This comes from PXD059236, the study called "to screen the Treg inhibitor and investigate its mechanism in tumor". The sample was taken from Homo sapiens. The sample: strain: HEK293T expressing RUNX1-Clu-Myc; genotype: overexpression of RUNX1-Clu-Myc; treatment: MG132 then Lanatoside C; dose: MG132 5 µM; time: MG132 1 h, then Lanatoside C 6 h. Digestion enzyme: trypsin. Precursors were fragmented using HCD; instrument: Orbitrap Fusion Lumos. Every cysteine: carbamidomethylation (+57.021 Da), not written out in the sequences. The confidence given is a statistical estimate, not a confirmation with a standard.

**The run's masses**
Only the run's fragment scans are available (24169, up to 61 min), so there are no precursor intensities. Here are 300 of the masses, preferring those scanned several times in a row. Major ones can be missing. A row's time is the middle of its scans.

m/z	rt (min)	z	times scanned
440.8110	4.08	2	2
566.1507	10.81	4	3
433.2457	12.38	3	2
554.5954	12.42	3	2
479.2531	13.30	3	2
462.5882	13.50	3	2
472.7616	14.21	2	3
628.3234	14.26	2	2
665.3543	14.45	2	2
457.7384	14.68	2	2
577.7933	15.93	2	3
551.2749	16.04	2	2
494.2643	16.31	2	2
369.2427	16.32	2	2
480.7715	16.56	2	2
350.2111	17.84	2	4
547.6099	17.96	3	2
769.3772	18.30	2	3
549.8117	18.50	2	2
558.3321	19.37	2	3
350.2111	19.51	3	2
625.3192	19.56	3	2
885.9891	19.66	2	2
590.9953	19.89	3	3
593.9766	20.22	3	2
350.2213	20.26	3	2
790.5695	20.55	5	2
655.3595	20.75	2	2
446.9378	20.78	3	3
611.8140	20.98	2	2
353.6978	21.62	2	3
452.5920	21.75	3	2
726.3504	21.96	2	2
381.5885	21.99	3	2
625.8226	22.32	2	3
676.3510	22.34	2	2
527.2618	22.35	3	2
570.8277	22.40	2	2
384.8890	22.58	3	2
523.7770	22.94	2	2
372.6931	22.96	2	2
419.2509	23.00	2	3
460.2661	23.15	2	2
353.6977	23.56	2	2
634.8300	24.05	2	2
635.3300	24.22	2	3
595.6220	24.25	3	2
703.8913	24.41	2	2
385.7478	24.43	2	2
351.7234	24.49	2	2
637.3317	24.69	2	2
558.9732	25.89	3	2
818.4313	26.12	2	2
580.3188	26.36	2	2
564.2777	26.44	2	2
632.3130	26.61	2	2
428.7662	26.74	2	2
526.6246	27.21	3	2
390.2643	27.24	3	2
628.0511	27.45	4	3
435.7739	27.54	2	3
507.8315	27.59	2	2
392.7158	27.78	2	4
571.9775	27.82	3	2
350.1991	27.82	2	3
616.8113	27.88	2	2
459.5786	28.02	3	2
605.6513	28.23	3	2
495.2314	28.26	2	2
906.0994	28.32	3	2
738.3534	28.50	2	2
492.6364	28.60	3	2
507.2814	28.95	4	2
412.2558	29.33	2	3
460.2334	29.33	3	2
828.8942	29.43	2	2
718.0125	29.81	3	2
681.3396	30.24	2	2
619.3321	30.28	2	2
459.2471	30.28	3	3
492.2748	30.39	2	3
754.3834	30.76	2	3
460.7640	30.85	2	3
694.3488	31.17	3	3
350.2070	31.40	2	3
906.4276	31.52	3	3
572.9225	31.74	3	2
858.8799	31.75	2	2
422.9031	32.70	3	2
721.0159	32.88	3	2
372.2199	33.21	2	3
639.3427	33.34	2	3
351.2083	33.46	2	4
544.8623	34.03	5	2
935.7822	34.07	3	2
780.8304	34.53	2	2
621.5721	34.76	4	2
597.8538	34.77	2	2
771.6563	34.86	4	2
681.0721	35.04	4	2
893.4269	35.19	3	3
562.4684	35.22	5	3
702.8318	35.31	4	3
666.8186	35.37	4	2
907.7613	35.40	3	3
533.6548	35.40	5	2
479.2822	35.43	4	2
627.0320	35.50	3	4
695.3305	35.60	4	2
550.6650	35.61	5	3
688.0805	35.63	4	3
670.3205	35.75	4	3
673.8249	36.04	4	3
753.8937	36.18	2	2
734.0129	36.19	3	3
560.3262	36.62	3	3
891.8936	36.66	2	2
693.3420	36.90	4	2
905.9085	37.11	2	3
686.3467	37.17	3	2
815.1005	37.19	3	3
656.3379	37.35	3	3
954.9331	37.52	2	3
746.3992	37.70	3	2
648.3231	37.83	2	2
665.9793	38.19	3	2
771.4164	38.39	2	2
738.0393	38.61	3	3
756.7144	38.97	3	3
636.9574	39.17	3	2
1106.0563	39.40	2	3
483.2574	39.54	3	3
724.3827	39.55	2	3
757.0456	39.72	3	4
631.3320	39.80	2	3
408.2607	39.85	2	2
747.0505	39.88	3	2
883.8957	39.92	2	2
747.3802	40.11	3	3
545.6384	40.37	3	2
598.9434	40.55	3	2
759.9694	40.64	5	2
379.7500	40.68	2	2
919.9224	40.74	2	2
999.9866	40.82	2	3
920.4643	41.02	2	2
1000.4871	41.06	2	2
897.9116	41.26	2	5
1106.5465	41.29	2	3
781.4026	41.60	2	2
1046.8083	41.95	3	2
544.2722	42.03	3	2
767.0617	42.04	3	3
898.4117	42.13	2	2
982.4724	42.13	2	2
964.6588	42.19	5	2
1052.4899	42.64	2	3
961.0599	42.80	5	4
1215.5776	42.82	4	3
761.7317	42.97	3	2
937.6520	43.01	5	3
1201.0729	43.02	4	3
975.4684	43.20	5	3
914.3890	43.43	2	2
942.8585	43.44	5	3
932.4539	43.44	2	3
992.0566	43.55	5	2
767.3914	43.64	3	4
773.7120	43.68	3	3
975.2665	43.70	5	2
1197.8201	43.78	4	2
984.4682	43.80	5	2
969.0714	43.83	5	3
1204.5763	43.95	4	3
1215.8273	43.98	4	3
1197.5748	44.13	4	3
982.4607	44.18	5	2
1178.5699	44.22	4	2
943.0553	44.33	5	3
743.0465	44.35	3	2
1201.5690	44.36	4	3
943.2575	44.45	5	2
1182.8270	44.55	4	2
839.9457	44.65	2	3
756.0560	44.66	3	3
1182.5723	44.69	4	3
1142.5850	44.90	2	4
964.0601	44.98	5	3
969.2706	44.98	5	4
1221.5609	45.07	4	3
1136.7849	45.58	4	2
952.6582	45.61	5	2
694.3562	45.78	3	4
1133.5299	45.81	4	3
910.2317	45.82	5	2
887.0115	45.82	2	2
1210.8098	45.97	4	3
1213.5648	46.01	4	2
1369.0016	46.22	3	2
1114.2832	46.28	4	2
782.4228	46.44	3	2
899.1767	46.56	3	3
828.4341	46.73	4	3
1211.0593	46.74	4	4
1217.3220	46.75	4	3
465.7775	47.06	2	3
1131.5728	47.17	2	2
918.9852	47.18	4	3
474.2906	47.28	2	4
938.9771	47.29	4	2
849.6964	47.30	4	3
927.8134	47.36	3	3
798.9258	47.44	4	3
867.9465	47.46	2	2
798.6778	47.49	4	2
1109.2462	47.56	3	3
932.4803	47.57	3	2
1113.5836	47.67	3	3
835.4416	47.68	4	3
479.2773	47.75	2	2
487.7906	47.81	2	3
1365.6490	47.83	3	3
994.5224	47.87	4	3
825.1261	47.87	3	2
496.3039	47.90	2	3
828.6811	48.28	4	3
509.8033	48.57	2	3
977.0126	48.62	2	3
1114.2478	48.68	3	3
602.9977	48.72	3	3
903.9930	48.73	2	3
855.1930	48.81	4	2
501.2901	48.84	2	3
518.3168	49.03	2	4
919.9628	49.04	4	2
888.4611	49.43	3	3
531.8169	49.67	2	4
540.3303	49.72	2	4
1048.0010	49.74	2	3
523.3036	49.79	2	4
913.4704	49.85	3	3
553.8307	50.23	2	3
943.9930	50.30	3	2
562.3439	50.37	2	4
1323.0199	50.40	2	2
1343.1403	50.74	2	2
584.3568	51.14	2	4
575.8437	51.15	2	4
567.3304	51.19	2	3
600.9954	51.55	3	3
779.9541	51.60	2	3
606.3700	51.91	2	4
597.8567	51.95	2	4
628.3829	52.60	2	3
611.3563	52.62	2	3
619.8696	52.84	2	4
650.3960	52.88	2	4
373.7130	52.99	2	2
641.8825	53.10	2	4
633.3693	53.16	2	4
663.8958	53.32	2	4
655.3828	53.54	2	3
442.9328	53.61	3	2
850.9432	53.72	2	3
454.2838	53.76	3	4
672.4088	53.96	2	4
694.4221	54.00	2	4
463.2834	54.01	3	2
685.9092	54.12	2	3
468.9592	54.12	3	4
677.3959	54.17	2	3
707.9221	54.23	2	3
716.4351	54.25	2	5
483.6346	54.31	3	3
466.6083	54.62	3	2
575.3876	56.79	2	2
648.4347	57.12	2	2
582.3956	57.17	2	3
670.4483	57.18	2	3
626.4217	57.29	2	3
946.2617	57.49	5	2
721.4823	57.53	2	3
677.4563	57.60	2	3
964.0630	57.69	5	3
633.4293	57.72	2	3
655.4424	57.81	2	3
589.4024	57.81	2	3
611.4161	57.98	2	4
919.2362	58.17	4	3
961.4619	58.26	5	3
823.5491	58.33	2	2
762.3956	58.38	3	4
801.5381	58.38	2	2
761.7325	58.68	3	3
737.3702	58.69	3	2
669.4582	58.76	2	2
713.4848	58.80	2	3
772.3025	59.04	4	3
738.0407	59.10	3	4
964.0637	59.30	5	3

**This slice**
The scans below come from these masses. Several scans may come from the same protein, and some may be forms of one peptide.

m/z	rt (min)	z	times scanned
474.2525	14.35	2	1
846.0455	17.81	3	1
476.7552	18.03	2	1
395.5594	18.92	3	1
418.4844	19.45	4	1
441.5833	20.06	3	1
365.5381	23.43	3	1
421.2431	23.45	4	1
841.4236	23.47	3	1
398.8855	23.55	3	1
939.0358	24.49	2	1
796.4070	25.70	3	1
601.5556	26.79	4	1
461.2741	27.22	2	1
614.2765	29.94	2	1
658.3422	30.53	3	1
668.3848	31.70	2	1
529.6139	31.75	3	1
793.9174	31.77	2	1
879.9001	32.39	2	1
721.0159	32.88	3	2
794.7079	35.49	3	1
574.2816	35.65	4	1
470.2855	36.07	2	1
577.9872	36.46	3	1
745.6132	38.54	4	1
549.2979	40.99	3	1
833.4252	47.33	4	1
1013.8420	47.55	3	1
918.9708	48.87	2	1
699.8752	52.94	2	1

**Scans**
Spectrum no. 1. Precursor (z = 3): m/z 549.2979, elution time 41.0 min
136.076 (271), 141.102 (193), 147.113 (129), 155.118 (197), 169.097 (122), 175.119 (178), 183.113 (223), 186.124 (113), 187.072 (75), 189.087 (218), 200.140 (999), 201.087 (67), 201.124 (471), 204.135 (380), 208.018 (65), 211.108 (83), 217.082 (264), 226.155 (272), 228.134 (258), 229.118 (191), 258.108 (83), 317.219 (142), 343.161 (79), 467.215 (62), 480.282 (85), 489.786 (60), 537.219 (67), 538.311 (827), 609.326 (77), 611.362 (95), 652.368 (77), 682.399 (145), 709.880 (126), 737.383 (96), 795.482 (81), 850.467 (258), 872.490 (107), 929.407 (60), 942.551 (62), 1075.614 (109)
Interpreted peaks:
147.113 → y1
204.135 → y2
317.219 → y3
480.282 → y4
609.326 → y5
737.383 → y6
850.467 → y7
489.786 → y8++
1075.614 → y9
538.311 → y9++
652.368 → y11++
709.880 → y12++
228.134 → b2
343.161 → b3
186.124 → y2-H2O
211.108 → b2-NH3
200.140 → a2
201.124 → LD-CO internal
226.155 → PK internal
229.118 → LD internal
258.108 → QE internal
136.076 → imm. Y
Candidates: {"NLDIDPKLQEYLGK": "99%"}
From: La-related protein 1 (LARP1, Q6PKG0)

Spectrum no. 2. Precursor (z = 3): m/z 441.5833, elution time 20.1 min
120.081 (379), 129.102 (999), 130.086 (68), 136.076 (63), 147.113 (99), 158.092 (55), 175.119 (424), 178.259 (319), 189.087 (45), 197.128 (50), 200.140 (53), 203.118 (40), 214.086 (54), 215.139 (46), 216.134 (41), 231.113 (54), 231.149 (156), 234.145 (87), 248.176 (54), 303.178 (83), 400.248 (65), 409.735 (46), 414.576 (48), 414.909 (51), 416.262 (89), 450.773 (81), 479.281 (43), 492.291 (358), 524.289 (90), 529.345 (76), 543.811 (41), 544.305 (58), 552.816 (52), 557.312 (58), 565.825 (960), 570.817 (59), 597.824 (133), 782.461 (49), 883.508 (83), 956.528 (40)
Interpreted peaks:
175.119 → y1
303.178 → y2
416.262 → y3
529.345 → y4
400.248 → y6++
450.773 → y7++
524.289 → y8++
597.824 → y9++
158.092 → y1-NH3
782.461 → y6-NH3
883.508 → y7-NH3
492.291 → y8-CH4SO++
565.825 → y9-CH4SO++
248.176 → a2
120.081 → imm. F
Candidates: {"KFM(ox)TNRLLQR": "99%"}
From: Small ribosomal subunit protein eS24 (RPS24, P62847)

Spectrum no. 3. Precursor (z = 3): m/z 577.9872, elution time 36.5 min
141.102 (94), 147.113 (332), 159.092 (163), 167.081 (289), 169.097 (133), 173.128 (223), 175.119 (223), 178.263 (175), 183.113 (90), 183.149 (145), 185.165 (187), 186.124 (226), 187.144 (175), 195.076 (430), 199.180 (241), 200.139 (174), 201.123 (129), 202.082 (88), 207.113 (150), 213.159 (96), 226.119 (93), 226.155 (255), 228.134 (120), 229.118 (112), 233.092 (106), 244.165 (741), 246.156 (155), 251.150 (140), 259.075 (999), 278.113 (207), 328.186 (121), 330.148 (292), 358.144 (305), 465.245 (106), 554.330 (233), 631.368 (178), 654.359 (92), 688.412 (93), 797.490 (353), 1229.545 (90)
Interpreted peaks:
147.113 → y1
244.165 → y2
797.490 → y8
631.368 → y12++
259.075 → b2
358.144 → b3
226.155 → y2-H2O
195.076 → b2-CH4SO
330.148 → a3
328.186 → VID internal
465.245 → DVLH internal
554.330 → PGKATV internal
Candidates: {"(pyro)-QM(ox)VIDVLHPGKATVPK": "90%"}
From: Small ribosomal subunit protein eS24 (RPS24, P62847)

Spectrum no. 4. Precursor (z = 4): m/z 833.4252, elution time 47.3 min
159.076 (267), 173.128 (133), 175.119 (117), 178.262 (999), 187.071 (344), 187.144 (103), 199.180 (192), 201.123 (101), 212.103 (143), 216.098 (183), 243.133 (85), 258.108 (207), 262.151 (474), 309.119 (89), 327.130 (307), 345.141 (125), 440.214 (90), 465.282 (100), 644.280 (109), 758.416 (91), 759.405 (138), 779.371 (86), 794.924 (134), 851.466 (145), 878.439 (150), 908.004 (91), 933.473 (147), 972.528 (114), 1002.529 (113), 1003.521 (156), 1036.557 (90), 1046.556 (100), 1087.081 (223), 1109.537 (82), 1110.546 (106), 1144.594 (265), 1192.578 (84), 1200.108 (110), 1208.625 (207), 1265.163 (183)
Interpreted peaks:
175.119 → y1
262.151 → y2
794.924 → y13++
851.466 → y14++
908.004 → y15++
972.528 → y16++
1036.557 → y17++
1087.081 → y18++
1144.594 → y19++
1208.625 → y20++
1265.163 → y21++
187.071 → b2
258.108 → b3
345.141 → b4
1200.108 → y20-NH3++
327.130 → b4-H2O
440.214 → b5-H2O
159.076 → a2
173.128 → SL-CO internal
201.123 → SL internal
216.098 → SQ internal
243.133 → LE internal
Candidates: {"DAASLESQLQDTQELLQEETRQKLNLSSR": "99%"}
From: Myosin-10 (MYH10, P35580)

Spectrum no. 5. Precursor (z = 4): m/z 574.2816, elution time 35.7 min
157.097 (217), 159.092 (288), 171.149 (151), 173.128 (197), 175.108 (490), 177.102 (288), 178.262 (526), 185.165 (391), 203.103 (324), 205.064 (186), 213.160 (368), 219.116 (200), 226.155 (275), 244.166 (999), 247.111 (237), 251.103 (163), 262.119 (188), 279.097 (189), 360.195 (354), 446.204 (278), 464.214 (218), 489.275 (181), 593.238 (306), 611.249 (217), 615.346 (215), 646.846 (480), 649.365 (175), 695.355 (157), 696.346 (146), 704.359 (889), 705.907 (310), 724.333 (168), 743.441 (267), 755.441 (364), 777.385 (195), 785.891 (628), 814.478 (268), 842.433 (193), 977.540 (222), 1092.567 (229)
Interpreted peaks:
244.166 → y2
615.346 → y5
743.441 → y6
814.478 → y7
977.540 → y8
489.275 → y8++
1092.567 → y9
646.846 → y11++
704.359 → y12++
785.891 → y13++
842.433 → y14++
203.103 → b2
464.214 → b5
611.249 → b6
724.333 → b7
226.155 → y2-H2O
695.355 → y12-H2O++
777.385 → y13-NH3++
446.204 → b5-H2O
593.238 → b6-H2O
175.108 → a2
205.064 → GM(ox) internal
251.103 → YD-CO internal
262.119 → GFG internal
279.097 → YD internal
Candidates: {"TTGFGM(ox)IYDSLDYAKKNEPK": "99%"}
From: Small ribosomal subunit protein eS24 (RPS24, P62847)

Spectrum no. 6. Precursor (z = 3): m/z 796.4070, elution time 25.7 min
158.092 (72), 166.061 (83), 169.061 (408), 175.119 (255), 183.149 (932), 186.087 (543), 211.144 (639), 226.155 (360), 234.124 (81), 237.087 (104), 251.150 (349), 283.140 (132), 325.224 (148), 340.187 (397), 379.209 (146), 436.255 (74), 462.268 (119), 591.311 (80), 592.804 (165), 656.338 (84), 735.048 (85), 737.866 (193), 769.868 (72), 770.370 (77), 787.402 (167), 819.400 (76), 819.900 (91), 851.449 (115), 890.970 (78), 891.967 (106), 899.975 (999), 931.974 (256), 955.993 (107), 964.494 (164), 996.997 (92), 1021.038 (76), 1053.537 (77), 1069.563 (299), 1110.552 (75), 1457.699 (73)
Interpreted peaks:
175.119 → y1
462.268 → y4
591.311 → y5
769.868 → y13++
819.400 → y14++
931.974 → y16++
186.087 → b2
283.140 → b3
1053.537 → y9-NH3
1110.552 → y10-NH3
737.866 → y13-CH4SO++
787.402 → y14-CH4SO++
899.975 → y16-CH4SO++
169.061 → b2-NH3
158.092 → a2
325.224 → PKV internal
340.187 → PLE internal
770.370 → y13++ M+1
819.900 → y14++ M+1
Candidates: {"GQPLEPKVYTM(ox)GPPREELSSR": "90%"}

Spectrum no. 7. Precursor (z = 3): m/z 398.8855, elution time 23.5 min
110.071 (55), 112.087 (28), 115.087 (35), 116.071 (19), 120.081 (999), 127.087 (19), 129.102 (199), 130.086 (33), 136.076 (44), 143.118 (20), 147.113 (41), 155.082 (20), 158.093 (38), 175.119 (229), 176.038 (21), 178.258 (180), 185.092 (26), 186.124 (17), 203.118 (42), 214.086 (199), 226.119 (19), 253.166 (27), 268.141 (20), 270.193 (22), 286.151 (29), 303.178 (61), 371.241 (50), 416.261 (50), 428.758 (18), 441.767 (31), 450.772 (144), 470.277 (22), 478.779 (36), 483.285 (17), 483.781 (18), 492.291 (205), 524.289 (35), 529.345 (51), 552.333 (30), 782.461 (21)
Against scan 2, this peptide measures about 128.09 Da lighter. Recurring here: that scan's y1, y2, y3, y4, y7++ and y8++.
Interpreted peaks:
175.119 → y1
303.178 → y2
416.261 → y3
529.345 → y4
450.772 → y7++
524.289 → y8++
158.093 → y1-NH3
286.151 → y2-NH3
782.461 → y6-NH3
441.767 → y7-H2O++
492.291 → y8-CH4SO++
270.193 → RL internal
112.087 → imm. R-NH3
120.081 → imm. F
Candidates: {"FM(ox)TNRLLQR": "99%"}
From: Small ribosomal subunit protein eS24 (RPS24, P62847)

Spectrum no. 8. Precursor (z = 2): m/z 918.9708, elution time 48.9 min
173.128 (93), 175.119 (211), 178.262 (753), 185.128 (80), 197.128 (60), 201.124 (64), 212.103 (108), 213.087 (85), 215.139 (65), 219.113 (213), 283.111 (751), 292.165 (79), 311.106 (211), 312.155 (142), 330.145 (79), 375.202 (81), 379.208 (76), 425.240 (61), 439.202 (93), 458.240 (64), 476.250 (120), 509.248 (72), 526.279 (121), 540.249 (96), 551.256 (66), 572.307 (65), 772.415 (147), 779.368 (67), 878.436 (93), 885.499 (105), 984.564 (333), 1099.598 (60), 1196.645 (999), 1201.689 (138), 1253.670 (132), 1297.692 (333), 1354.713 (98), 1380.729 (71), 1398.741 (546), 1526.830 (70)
Interpreted peaks:
175.119 → y1
379.208 → y3
526.279 → y4
772.415 → y6
885.499 → y7
984.564 → y8
1099.598 → y9
1196.645 → y10
1297.692 → y11
1398.741 → y12
1526.830 → y13
311.106 → b2
439.202 → b3
540.249 → b4
509.248 → y4-NH3
1380.729 → y12-H2O
375.202 → b3-CH4SO
476.250 → b4-CH4SO
283.111 → a2
213.087 → PD internal
292.165 → YK internal
312.155 → PDV internal
425.240 → PDVI internal
572.307 → PDVIF internal
Candidates: {"M(ox)YKTTPDVIFVFGFR": "99%"}
From: Small ribosomal subunit protein eS24 (RPS24, P62847)

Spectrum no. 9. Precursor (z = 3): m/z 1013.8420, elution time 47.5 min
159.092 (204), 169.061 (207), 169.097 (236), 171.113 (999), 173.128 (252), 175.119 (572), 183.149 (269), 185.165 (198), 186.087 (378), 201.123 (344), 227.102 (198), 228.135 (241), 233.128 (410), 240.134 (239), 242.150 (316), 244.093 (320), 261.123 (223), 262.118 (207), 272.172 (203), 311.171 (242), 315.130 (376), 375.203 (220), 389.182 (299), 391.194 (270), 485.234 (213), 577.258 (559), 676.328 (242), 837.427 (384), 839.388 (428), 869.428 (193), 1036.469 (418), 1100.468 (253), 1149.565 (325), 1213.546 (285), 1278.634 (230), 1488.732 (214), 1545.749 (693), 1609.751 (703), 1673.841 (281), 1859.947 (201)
Interpreted peaks:
175.119 → y1
391.194 → y3
577.258 → y5
676.328 → y6
839.388 → y7
1100.468 → y9
1213.546 → y10
1609.751 → y14
869.428 → y15++
1149.565 → y20++
171.113 → b2
242.150 → b3
485.234 → b5
1036.469 → y9-CH4SO
1488.732 → y13-CH4SO
1545.749 → y14-CH4SO
1673.841 → y15-CH4SO
837.427 → y15-CH4SO++
1859.947 → y17-CH4SO
173.128 → IS-CO internal
186.087 → AN internal
201.123 → IS internal
227.102 → PE internal
228.135 → LN internal
244.093 → NE internal
262.118 → NF internal
315.130 → ANE internal
375.203 → LNF internal
Candidates: {"AVANESGLNFISVKGPELLNM(ox)YVGESER": "90%"}
From: Nuclear valosin-containing protein-like (NVL, O15381)

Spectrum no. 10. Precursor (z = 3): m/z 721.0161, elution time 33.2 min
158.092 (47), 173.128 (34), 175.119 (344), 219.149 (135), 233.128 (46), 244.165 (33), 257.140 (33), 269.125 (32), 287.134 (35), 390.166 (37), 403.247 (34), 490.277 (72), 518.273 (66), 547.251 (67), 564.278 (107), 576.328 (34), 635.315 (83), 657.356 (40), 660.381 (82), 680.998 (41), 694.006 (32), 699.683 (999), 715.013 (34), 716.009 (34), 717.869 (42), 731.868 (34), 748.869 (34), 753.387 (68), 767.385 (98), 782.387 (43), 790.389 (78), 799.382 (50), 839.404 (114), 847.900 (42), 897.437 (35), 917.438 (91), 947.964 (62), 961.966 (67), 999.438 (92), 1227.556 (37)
Interpreted peaks:
175.119 → y1
564.278 → y4
635.315 → y5
782.387 → y6
839.404 → y7
999.438 → y8
1227.556 → y10
748.869 → y12++
403.247 → b3
518.273 → b4
799.382 → b13++
847.900 → b14++
158.092 → y1-NH3
287.134 → y2-NH3
547.251 → y4-NH3
790.389 → b13-H2O++
219.149 → a2
490.277 → a4
699.683 → parent-CH4SO+++
715.013 → parent-H2O+++
390.166 → PYE internal
Candidates: {"FVRDM(ox)IREVCGFAPYER": "99%"}
From: Large ribosomal subunit protein eL36 (RPL36, Q9Y3U8)

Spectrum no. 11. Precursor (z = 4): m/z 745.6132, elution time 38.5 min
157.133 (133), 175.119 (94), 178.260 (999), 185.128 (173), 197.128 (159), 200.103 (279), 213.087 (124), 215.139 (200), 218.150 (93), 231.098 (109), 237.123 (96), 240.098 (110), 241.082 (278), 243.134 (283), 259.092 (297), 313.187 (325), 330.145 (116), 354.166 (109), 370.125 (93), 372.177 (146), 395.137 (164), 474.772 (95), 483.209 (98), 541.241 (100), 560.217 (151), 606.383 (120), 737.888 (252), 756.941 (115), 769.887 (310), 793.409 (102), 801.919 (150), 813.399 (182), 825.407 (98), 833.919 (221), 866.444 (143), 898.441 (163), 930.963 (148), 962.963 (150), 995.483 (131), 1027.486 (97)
Interpreted peaks:
606.383 → y4
474.772 → y7++
769.887 → y12++
833.919 → y13++
898.441 → y14++
962.963 → y15++
1027.486 → y16++
185.128 → b2
313.187 → b3
813.399 → b7
737.888 → y12-CH4SO++
801.919 → y13-CH4SO++
825.407 → y13-NH3++
866.444 → y14-CH4SO++
930.963 → y15-CH4SO++
995.483 → y16-CH4SO++
157.133 → a2
354.166 → LEE-H2O internal
372.177 → LEE internal
Candidates: {"IAQLEEELEEEQSNM(ox)ELLNDRFRK": "90%"}
From: Myosin-10 (MYH10, P35580)

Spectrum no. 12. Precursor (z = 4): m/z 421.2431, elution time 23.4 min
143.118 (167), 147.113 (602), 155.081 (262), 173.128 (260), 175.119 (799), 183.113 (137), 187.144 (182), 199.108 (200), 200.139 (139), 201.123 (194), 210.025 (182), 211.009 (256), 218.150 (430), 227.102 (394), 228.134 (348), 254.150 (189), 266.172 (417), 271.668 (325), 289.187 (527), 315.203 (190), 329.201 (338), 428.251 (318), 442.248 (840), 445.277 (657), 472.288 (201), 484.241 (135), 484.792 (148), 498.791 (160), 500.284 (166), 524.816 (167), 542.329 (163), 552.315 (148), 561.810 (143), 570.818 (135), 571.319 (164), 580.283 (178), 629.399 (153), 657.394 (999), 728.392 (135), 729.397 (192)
Interpreted peaks:
147.113 → y1
218.150 → y2
289.187 → y3
445.277 → y5
542.329 → y6
271.668 → y6++
657.394 → b5
329.201 → b5++
442.248 → b7++
498.791 → b8++
570.818 → b10++
200.139 → y2-H2O
201.123 → y2-NH3
428.251 → y5-NH3
561.810 → b10-H2O++
629.399 → a5
155.081 → GP internal
199.108 → PE-CO internal
227.102 → PE internal
228.134 → GVA internal
254.150 → PGV internal
484.241 → PELSG internal
571.319 → b10++ M+1
Candidates: {"HLRLHPELSGPGVAAK": "99%"}
From: Zinc finger protein 787 (ZNF787, Q6DD87)

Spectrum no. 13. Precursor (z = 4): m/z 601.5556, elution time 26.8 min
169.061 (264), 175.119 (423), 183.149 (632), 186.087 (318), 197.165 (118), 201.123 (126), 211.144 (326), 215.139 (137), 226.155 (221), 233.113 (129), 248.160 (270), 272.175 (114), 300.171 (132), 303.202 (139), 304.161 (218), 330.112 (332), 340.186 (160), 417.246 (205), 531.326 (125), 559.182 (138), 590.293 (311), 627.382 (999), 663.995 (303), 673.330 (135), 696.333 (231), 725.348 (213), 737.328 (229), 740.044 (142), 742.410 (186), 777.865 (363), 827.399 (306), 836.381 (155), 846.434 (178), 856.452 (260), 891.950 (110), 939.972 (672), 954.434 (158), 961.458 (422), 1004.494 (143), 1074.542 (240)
Interpreted peaks:
175.119 → y1
696.333 → y12++
777.865 → y13++
827.399 → y14++
939.972 → y16++
1004.494 → y17++
740.044 → y19+++
186.087 → b2
169.061 → b2-NH3
340.186 → PLE internal
Candidates: {"GQPLEPKVYTM(diox)GPPREELSSR": "35%"}

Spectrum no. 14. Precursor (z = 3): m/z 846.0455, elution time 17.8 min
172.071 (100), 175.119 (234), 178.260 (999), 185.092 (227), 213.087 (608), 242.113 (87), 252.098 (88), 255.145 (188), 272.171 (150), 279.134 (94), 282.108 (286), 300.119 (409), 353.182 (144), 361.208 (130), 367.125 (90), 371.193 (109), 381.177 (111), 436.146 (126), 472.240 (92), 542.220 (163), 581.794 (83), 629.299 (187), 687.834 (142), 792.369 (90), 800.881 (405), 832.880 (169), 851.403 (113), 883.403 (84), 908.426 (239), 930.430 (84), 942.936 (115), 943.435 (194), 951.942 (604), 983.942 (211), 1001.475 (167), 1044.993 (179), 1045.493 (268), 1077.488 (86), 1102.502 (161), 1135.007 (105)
Interpreted peaks:
175.119 → y1
272.171 → y2
581.794 → y10++
832.880 → y14++
883.403 → y15++
983.942 → y17++
172.071 → b2
255.145 → y2-NH3
800.881 → y14-CH4SO++
851.403 → y15-CH4SO++
951.942 → y17-CH4SO++
252.098 → b3-NH3
367.125 → b4-NH3
Candidates: {"GNPDSVSNTPEM(ox)EQRETTSSTPR": "90%"}
From: Nuclear valosin-containing protein-like (NVL, O15381)

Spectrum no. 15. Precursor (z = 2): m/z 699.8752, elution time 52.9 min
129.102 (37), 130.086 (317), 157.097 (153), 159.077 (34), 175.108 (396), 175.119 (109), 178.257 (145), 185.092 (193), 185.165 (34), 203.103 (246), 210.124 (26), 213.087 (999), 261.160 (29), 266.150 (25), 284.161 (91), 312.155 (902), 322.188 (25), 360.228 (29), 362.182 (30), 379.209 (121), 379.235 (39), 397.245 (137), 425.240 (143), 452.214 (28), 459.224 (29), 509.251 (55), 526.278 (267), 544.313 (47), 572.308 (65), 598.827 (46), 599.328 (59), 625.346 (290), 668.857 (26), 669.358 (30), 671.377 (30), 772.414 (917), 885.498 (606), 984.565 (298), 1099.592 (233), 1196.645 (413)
Compared with scan 8, the neutral mass is about 438.19 Da lighter. Shared peaks include that scan's y1, y3, y4, y6, y7, y8, y9 and y10.
Interpreted peaks:
175.119 → y1
322.188 → y2
379.209 → y3
526.278 → y4
625.346 → y5
772.414 → y6
885.498 → y7
984.565 → y8
1099.592 → y9
1196.645 → y10
598.827 → y10++
203.103 → b2
362.182 → y3-NH3
509.251 → y4-NH3
185.092 → b2-H2O
175.108 → a2
213.087 → PD internal
261.160 → IF internal
312.155 → PDV internal
360.228 → VIF internal
425.240 → PDVI internal
572.308 → PDVIF internal
671.377 → PDVIFV internal
599.328 → y10++ M+1
Candidates: {"TTPDVIFVFGFR": "99%"}
From: Small ribosomal subunit protein eS24 (RPS24, P62847)

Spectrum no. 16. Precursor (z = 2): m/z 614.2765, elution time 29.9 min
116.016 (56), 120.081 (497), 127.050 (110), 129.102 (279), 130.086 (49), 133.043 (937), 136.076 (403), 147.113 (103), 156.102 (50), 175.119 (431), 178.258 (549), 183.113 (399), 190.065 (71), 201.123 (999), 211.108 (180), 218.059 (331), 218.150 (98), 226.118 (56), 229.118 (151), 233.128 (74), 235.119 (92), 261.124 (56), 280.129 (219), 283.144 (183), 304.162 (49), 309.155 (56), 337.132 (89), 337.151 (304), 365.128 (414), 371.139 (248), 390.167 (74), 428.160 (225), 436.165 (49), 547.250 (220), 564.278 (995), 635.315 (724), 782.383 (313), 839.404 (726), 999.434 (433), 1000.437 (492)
Against scan 10, the neutral mass is about 933.49 Da lighter. The peaks in common include scan 10's y1, y4, y5, y6, y7 and y8.
Interpreted peaks:
175.119 → y1
304.162 → y2
564.278 → y4
635.315 → y5
782.383 → y6
839.404 → y7
999.434 → y8
229.118 → b2
547.250 → y4-NH3
309.155 → y5-H2O++
211.108 → b2-H2O
371.139 → b3-H2O
428.160 → b4-H2O
201.123 → a2
190.065 → CG-CO internal
218.059 → CG internal
233.128 → PY-CO internal
261.124 → PY internal
365.128 → CGF internal
390.167 → PYE internal
436.165 → CGFA internal
120.081 → imm. F
133.043 → imm. C(cam)
136.076 → imm. Y
1000.437 → y8 M+1
Candidates: {"EVCGFAPYER": "99%"}
From: Large ribosomal subunit protein eL36 (RPL36, Q9Y3U8)

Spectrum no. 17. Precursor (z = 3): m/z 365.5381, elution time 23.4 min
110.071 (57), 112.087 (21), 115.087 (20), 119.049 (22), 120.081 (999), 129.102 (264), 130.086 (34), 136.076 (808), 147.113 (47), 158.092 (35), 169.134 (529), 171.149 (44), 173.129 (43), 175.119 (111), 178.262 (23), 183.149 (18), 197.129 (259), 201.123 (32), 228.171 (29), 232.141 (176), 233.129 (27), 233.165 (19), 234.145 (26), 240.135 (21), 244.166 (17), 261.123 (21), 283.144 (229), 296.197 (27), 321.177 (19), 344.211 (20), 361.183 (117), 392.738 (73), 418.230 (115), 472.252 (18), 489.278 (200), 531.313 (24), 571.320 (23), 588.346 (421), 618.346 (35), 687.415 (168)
Interpreted peaks:
175.119 → y1
232.141 → y2
361.183 → y3
489.278 → y4
588.346 → y5
687.415 → y6
344.211 → y6++
392.738 → y7++
158.092 → y1-NH3
472.252 → y4-NH3
571.320 → y5-NH3
283.144 → a2
169.134 → PV-CO internal
197.129 → PV internal
228.171 → VK internal
233.129 → YP-CO internal
261.123 → YP internal
296.197 → PVV internal
112.087 → imm. R-NH3
120.081 → imm. F
136.076 → imm. Y
Candidates: {"FYPVVKEGR": "99%"}
From: La-related protein 1 (LARP1, Q6PKG0)

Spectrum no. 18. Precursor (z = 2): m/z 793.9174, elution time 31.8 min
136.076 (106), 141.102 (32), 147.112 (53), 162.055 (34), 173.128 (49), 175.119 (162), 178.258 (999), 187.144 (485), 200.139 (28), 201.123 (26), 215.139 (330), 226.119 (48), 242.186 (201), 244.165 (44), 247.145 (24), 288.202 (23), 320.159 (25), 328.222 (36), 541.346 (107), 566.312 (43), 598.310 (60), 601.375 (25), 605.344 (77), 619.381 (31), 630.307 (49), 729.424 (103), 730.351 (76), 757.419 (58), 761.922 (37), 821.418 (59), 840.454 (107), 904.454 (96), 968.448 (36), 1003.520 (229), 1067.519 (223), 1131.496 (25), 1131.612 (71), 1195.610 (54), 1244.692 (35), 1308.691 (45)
Interpreted peaks:
175.119 → y1
288.202 → y2
605.344 → y5
821.418 → y7
968.448 → y8
630.307 → y10++
215.139 → b2
328.222 → b3
619.381 → b5
541.346 → y5-CH4SO
757.419 → y7-CH4SO
904.454 → y8-CH4SO
1067.519 → y9-CH4SO
1195.610 → y10-CH4SO
598.310 → y10-CH4SO++
1308.691 → y11-CH4SO
601.375 → b5-H2O
187.144 → a2
761.922 → parent-CH4SO++
136.076 → imm. Y
Candidates: {"TILKYM(ox)TDGM(ox)LLR": "99%"}
From: ATP-dependent RNA helicase DHX15 (DHX15, O43143)

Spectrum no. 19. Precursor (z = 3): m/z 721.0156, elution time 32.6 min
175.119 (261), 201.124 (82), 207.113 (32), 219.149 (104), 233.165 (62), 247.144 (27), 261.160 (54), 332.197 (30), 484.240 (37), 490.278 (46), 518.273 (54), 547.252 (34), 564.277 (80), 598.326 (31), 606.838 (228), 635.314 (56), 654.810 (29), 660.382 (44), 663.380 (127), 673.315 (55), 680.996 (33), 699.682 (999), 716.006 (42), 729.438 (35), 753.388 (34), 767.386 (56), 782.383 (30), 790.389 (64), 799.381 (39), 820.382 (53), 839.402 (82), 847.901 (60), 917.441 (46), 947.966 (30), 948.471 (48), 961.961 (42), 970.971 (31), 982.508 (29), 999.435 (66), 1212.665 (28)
Same precursor as scan 10. Shared peaks include scan 10's b4, b13++, y1, y4, y5, y6, y7 and y8.
Interpreted peaks:
175.119 → y1
564.277 → y4
635.314 → y5
782.383 → y6
839.402 → y7
999.435 → y8
247.144 → b2
518.273 → b4
799.381 → b13++
547.252 → y4-NH3
219.149 → a2
490.278 → a4
699.682 → parent-CH4SO+++
Candidates: {"FVRDM(ox)IREVCGFAPYER": "99%"}
From: Large ribosomal subunit protein eL36 (RPL36, Q9Y3U8)

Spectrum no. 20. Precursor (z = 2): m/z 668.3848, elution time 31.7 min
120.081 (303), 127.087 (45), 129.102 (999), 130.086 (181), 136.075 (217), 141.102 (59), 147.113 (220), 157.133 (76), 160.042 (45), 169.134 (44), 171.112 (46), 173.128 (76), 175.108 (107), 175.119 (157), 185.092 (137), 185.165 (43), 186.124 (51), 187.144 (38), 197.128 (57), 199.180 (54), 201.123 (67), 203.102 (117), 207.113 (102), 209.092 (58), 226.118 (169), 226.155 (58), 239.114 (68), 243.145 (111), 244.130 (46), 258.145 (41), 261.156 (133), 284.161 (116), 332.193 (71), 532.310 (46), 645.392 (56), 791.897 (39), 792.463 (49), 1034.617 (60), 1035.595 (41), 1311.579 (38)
Interpreted peaks:
147.113 → y1
261.156 → y2
332.193 → y3
532.310 → y5
645.392 → y6
792.463 → y7
203.102 → b2
129.102 → y1-H2O
130.086 → y1-NH3
243.145 → y2-H2O
244.130 → y2-NH3
185.092 → b2-H2O
284.161 → b3-H2O
175.108 → a2
120.081 → imm. F
Candidates: {"TTVNKFLSLANK": "99%"}
From: U3 small nucleolar RNA-associated protein NOL7 (NOL7, Q9UMY1)

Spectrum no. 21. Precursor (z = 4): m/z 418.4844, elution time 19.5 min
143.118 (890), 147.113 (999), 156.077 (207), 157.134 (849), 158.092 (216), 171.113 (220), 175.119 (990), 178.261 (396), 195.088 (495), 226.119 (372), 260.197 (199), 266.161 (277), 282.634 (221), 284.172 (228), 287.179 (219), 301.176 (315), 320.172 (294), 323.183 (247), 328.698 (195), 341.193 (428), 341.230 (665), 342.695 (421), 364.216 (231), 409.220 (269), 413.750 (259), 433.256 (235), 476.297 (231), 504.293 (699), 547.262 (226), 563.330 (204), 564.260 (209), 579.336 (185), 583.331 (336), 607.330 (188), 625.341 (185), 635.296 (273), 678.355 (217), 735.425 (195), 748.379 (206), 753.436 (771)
Interpreted peaks:
147.113 → y1
284.172 → y2
341.193 → y3
583.331 → y5
753.436 → y7
341.230 → b3
504.293 → b4
301.176 → b5++
748.379 → b6
266.161 → y2-H2O
323.183 → y3-H2O
157.134 → a2
476.297 → a4
433.256 → LRY internal
564.260 → RYPM(ox) internal
Candidates: {"ALRYPM(ox)AVGLNKGHK": "99%"}
From: Large ribosomal subunit protein eL36 (RPL36, Q9Y3U8)

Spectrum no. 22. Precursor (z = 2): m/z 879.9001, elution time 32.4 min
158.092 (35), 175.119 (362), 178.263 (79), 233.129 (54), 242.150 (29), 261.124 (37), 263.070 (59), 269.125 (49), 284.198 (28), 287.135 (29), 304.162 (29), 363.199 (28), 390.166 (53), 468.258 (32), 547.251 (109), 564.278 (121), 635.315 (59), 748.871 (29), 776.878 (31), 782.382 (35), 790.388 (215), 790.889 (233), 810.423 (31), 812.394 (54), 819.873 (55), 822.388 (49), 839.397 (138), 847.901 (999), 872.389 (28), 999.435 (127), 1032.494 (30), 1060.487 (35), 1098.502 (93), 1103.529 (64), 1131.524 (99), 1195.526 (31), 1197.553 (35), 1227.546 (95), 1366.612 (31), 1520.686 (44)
Against scan 19, the neutral mass is about 402.24 Da lighter. Shared peaks include scan 19's y1, y4, y5, y6, y7 and y8.
Interpreted peaks:
175.119 → y1
304.162 → y2
564.278 → y4
635.315 → y5
782.382 → y6
839.397 → y7
999.435 → y8
1098.502 → y9
1227.546 → y10
748.871 → y12++
822.388 → y13++
263.070 → b2
1195.526 → b10
158.092 → y1-NH3
287.135 → y2-NH3
547.251 → y4-NH3
1366.612 → y11-NH3
790.388 → y13-CH4SO++
468.258 → b4-CH4SO
1060.487 → b9-CH4SO
1131.524 → b10-CH4SO
1520.686 → b13-CH4SO
847.901 → parent-CH4SO++
390.166 → PYE internal
790.889 → y13-CH4SO++ M+1
Candidates: {"DM(ox)IREVCGFAPYER": "99%"}
From: Large ribosomal subunit protein eL36 (RPL36, Q9Y3U8)

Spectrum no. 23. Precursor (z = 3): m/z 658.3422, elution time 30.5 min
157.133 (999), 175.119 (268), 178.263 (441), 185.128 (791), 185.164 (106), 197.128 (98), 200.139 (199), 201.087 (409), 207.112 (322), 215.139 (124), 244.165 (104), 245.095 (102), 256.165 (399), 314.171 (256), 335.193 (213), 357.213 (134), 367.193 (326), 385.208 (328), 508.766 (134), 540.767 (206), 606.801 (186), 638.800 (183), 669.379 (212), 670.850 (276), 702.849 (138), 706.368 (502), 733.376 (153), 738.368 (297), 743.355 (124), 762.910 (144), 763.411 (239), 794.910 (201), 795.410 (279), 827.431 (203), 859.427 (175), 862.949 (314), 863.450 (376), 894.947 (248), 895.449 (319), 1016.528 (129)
Interpreted peaks:
175.119 → y1
733.376 → y6
367.193 → y6++
638.800 → y11++
702.849 → y12++
738.368 → y13++
794.910 → y14++
859.427 → y15++
894.947 → y16++
185.128 → b2
256.165 → b3
385.208 → b4
669.379 → y6-CH4SO
335.193 → y6-CH4SO++
606.801 → y11-CH4SO++
670.850 → y12-CH4SO++
706.368 → y13-CH4SO++
762.910 → y14-CH4SO++
827.431 → y15-CH4SO++
862.949 → y16-CH4SO++
157.133 → a2
357.213 → a4
200.139 → AK internal
201.087 → AE internal
245.095 → PM(ox) internal
314.171 → LAE internal
763.411 → y14-CH4SO++ M+1
795.410 → y14++ M+1
863.450 → y16-CH4SO++ M+1
895.449 → y16++ M+1
Candidates: {"ALAEIAKAELDDTPM(ox)RGR": "90%"}
From: Splicing factor, proline- and glutamine-rich (SFPQ, P23246)

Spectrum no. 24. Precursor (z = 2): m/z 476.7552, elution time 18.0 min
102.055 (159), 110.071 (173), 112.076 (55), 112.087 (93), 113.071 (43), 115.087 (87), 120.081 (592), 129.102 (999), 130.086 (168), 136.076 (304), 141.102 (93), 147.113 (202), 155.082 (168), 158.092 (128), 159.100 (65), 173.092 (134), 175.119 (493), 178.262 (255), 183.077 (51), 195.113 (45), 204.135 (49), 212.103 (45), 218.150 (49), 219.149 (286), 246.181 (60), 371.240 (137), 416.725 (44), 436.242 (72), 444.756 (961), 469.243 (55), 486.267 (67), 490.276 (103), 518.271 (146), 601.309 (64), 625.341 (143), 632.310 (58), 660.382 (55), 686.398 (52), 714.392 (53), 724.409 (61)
Interpreted peaks:
175.119 → y1
518.271 → b4
158.092 → y1-NH3
371.240 → y3-CH4SO
486.267 → y4-CH4SO
601.309 → b5-CH4SO
714.392 → b6-CH4SO
219.149 → a2
490.276 → a4
444.756 → parent-CH4SO++
112.087 → imm. R-NH3
120.081 → imm. F
Candidates: {"FVRDM(ox)IR": "90%"}
From: Large ribosomal subunit protein eL36 (RPL36, Q9Y3U8)

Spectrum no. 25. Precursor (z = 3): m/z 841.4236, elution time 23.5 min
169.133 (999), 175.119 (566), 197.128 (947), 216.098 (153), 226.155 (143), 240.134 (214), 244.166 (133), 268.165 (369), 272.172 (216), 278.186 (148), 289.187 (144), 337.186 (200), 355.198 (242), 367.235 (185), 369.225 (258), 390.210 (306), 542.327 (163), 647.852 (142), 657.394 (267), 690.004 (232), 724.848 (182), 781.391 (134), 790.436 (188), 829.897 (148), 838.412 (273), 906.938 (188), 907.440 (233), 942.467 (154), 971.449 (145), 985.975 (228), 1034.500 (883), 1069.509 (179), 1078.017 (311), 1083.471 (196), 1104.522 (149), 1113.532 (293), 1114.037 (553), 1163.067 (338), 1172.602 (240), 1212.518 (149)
Interpreted peaks:
175.119 → y1
272.172 → y2
790.436 → y6
781.391 → y15++
838.412 → y16++
906.938 → y17++
942.467 → y18++
985.975 → y19++
1034.500 → y20++
1078.017 → y21++
1113.532 → y22++
1163.067 → y23++
197.128 → b2
367.235 → b4
829.897 → y16-NH3++
1069.509 → y21-NH3++
1104.522 → y22-H2O++
278.186 → b3-H2O
169.133 → a2
216.098 → TN internal
268.165 → PVA internal
355.198 → PVAS internal
907.440 → y17++ M+1
1114.037 → y22++ M+1
Candidates: {"VPVASPSAHNISSSGGAPDRTNFPR picked at isotope +1": "99%"}
From: Serine/threonine-protein kinase MARK2 (MARK2, Q7KZI7)

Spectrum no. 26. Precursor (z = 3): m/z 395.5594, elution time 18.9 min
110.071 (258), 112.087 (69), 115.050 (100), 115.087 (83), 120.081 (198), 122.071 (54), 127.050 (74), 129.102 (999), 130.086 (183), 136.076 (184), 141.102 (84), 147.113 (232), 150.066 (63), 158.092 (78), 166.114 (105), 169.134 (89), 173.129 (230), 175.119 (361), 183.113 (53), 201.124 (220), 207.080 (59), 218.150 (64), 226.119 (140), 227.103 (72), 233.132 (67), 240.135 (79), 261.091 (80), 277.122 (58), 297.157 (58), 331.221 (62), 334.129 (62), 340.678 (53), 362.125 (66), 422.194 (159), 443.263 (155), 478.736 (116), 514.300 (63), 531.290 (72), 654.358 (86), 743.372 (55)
Interpreted peaks:
147.113 → y1
218.150 → y2
443.263 → y4
514.300 → y5
743.372 → y7
201.124 → b2
129.102 → y1-H2O
130.086 → y1-NH3
183.113 → b2-H2O
173.129 → a2
297.157 → APQ internal
Candidates: {"LSLKNDAPQAK": "99%"}
From: Zinc finger CCHC domain-containing protein 9 (ZCCHC9, Q8N567)

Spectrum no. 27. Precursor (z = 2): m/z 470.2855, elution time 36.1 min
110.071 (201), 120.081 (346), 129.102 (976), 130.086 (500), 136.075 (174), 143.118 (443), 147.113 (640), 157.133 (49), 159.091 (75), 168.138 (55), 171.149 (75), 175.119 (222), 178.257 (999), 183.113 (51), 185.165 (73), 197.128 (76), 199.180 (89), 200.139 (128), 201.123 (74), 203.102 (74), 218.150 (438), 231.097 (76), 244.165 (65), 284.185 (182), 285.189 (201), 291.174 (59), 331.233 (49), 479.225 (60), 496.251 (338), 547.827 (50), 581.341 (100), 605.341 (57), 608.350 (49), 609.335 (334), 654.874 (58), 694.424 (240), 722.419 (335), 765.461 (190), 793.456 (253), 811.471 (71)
Interpreted peaks:
147.113 → y1
218.150 → y2
331.233 → y3
496.251 → b4
609.335 → b5
722.419 → b6
793.456 → b7
129.102 → y1-H2O
130.086 → y1-NH3
200.139 → y2-H2O
201.123 → y2-NH3
479.225 → b4-NH3
197.128 → a2
581.341 → a5
694.424 → a6
765.461 → a7
Candidates: {"(pyro)-QLDRIIAK": "98%"}
From: ATP-dependent RNA helicase DHX15 (DHX15, O43143)

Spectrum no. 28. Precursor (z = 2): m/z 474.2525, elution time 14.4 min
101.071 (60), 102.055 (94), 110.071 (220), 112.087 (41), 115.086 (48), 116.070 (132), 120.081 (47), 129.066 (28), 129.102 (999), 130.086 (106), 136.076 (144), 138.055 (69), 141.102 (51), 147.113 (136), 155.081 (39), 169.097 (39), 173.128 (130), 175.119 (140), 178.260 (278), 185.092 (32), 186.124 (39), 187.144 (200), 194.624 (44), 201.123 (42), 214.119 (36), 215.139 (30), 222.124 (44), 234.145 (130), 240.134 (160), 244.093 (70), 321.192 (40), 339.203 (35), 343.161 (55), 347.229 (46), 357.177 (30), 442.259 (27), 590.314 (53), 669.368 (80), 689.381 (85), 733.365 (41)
Interpreted peaks:
175.119 → y1
733.365 → y6
215.139 → b2
669.368 → y6-CH4SO
187.144 → a2
112.087 → imm. R-NH3
Candidates: {"TLDAKM(ox)PR": "90%"}
From: La-related protein 1 (LARP1, Q6PKG0)

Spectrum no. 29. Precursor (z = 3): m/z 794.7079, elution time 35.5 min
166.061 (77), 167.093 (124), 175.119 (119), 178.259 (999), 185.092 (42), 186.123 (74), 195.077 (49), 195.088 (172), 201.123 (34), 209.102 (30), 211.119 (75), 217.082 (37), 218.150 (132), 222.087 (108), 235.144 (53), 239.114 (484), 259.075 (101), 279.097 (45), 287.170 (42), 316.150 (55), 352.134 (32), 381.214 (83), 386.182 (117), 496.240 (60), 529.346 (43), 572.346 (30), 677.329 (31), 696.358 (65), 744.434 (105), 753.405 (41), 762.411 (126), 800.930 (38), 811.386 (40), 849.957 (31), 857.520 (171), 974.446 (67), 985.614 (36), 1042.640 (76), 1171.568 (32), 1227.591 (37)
Interpreted peaks:
218.150 → y2
381.214 → y3
496.240 → y4
696.358 → y6
811.386 → y7
974.446 → y8
239.114 → b2
386.182 → b3
201.123 → y2-NH3
1227.591 → y11-CH4SO
211.119 → a2
287.170 → GKT internal
316.150 → DSL internal
352.134 → FGM(ox) internal
Candidates: {"THFGGGKTTGFGM(ox)IYDSLDYAK": "90%"}
From: Small ribosomal subunit protein eS24 (RPS24, P62847)

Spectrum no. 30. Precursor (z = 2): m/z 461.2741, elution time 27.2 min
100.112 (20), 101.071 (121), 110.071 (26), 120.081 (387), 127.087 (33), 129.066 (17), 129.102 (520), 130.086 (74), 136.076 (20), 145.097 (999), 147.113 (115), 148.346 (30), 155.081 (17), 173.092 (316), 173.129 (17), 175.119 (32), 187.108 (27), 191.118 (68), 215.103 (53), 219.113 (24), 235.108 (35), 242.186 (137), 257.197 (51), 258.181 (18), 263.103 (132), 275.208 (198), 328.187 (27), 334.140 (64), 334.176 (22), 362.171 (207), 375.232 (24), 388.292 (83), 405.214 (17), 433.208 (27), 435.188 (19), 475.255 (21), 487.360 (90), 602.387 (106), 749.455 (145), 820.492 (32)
Interpreted peaks:
147.113 → y1
275.208 → y2
388.292 → y3
405.214 → b3
129.102 → y1-H2O
130.086 → y1-NH3
257.197 → y2-H2O
258.181 → y2-NH3
120.081 → imm. F
Candidates: {"KFEEIKK": "65%", "YAGLLEKK": "5%"}
From: NF-X1-type zinc finger protein NFXL1 (NFXL1, Q6ZNB6), if the peptide is right

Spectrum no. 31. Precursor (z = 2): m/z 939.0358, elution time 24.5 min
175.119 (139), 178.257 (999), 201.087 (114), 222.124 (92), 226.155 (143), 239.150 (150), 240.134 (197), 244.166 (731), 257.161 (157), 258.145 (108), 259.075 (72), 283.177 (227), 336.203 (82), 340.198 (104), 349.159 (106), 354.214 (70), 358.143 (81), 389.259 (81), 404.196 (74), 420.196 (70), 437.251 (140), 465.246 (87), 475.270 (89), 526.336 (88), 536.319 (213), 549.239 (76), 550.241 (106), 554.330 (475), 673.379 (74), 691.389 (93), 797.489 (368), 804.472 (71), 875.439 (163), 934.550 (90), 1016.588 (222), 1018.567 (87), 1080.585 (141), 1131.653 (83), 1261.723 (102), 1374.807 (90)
Relative to scan 3, the neutral mass is about 145.12 Da heavier. Shared peaks include that scan's y2 and y8. Moved by the same mass: scan 3's b2 to 404.196 (b3 here).
Interpreted peaks:
244.166 → y2
797.489 → y8
934.550 → y9
1261.723 → y12
1374.807 → y13
257.161 → b2
404.196 → b3
1080.585 → b9
226.155 → y2-H2O
239.150 → b2-H2O
240.134 → b2-NH3
340.198 → b3-CH4SO
1016.588 → b9-CH4SO
283.177 → PGK internal
354.214 → PGKA internal
465.246 → DVLH internal
554.330 → PGKATV internal
Candidates: {"KQM(ox)VIDVLHPGKATVPK": "90%"}
From: Small ribosomal subunit protein eS24 (RPS24, P62847)

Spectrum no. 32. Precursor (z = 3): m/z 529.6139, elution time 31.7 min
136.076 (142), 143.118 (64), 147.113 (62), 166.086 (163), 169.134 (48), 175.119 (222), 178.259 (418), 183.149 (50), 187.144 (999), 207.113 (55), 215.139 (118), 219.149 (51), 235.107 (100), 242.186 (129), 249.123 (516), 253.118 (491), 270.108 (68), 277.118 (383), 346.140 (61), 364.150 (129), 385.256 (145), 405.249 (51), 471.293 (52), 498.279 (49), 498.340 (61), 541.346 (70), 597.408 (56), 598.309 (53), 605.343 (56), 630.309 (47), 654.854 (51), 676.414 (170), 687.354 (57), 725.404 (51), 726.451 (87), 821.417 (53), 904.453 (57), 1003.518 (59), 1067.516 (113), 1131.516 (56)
The same neutral mass as scan 18, at another charge and at about the same time. Recurring here: that scan's b2, y1, y5, y7 and y10++.
Interpreted peaks:
175.119 → y1
605.343 → y5
821.417 → y7
1131.516 → y9
630.309 → y10++
215.139 → b2
541.346 → y5-CH4SO
904.453 → y8-CH4SO
1067.516 → y9-CH4SO
598.309 → y10-CH4SO++
187.144 → a2
405.249 → LKY internal
136.076 → imm. Y
Candidates: {"TILKYM(ox)TDGM(ox)LLR": "99%"}
From: ATP-dependent RNA helicase DHX15 (DHX15, O43143)

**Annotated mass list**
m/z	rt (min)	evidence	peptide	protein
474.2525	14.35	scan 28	TLDAKM(ox)PR	LARP1
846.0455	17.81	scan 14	GNPDSVSNTPEM(ox)EQRETTSSTPR	NVL
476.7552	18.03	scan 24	FVRDM(ox)IR	RPL36
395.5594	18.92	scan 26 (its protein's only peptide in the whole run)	LSLKNDAPQAK	ZCCHC9 (rests on one peptide)
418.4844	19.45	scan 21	ALRYPM(ox)AVGLNKGHK	RPL36
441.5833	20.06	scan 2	KFM(ox)TNRLLQR	RPS24
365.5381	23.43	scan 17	FYPVVKEGR	LARP1
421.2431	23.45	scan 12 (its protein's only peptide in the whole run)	HLRLHPELSGPGVAAK	ZNF787 (rests on one peptide)
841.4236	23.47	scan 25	VPVASPSAHNISSSGGAPDRTNFPR picked at isotope +1	MARK2
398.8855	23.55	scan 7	FM(ox)TNRLLQR	RPS24
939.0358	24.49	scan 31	KQM(ox)VIDVLHPGKATVPK	RPS24
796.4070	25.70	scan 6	GQPLEPKVYTM(ox)GPPREELSSR	-
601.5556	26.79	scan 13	GQPLEPKVYTM(diox)GPPREELSSR (only a guess)	-
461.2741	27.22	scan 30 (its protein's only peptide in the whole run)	KFEEIKK (uncertain)	NFXL1, if the peptide is right (rests on one peptide)
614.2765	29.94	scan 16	EVCGFAPYER	RPL36
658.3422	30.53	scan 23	ALAEIAKAELDDTPM(ox)RGR	SFPQ
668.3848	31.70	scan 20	TTVNKFLSLANK	NOL7
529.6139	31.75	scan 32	TILKYM(ox)TDGM(ox)LLR	DHX15
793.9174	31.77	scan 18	TILKYM(ox)TDGM(ox)LLR	DHX15
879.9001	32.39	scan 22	DM(ox)IREVCGFAPYER	RPL36
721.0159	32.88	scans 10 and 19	FVRDM(ox)IREVCGFAPYER	RPL36
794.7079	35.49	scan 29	THFGGGKTTGFGM(ox)IYDSLDYAK	RPS24
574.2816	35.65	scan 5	TTGFGM(ox)IYDSLDYAKKNEPK	RPS24
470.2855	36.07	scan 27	(pyro)-QLDRIIAK	DHX15
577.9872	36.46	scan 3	(pyro)-QM(ox)VIDVLHPGKATVPK	RPS24
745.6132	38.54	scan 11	IAQLEEELEEEQSNM(ox)ELLNDRFRK	MYH10
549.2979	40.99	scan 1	NLDIDPKLQEYLGK	LARP1
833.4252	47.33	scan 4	DAASLESQLQDTQELLQEETRQKLNLSSR	MYH10
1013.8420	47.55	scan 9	AVANESGLNFISVKGPELLNM(ox)YVGESER	NVL
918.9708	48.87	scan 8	M(ox)YKTTPDVIFVFGFR	RPS24
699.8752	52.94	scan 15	TTPDVIFVFGFR	RPS24

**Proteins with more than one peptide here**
- Scans 1, 17 and 28: 3 peptides of La-related protein 1 (LARP1, Q6PKG0). These scans cover residues 800-816 and 1004-1017 of its 1096 residues.
- Scans 2, 3, 5, 7, 8, 15, 29 and 31: 8 peptides of Small ribosomal subunit protein eS24 (RPS24, P62847). These scans cover residues 11-37 and 47-88 of its 133 residues.
- Scans 4 and 11: 2 peptides of Myosin-10 (MYH10, P35580). These scans cover residues 1309-1337 and 1738-1761 of its 1976 residues.
- Scans 9 and 14: 2 peptides of Nuclear valosin-containing protein-like (NVL, O15381). These scans cover residues 130-152 and 634-661 of its 856 residues.
- Scans 10, 16, 19, 21, 22 and 24: 5 peptides of Large ribosomal subunit protein eL36 (RPL36, Q9Y3U8). These scans cover residues 2-16 and 39-55 of its 105 residues.
- Scans 18, 27 and 32: 2 peptides of ATP-dependent RNA helicase DHX15 (DHX15, O43143). These scans cover residues 231-243 and 779-786 of its 795 residues.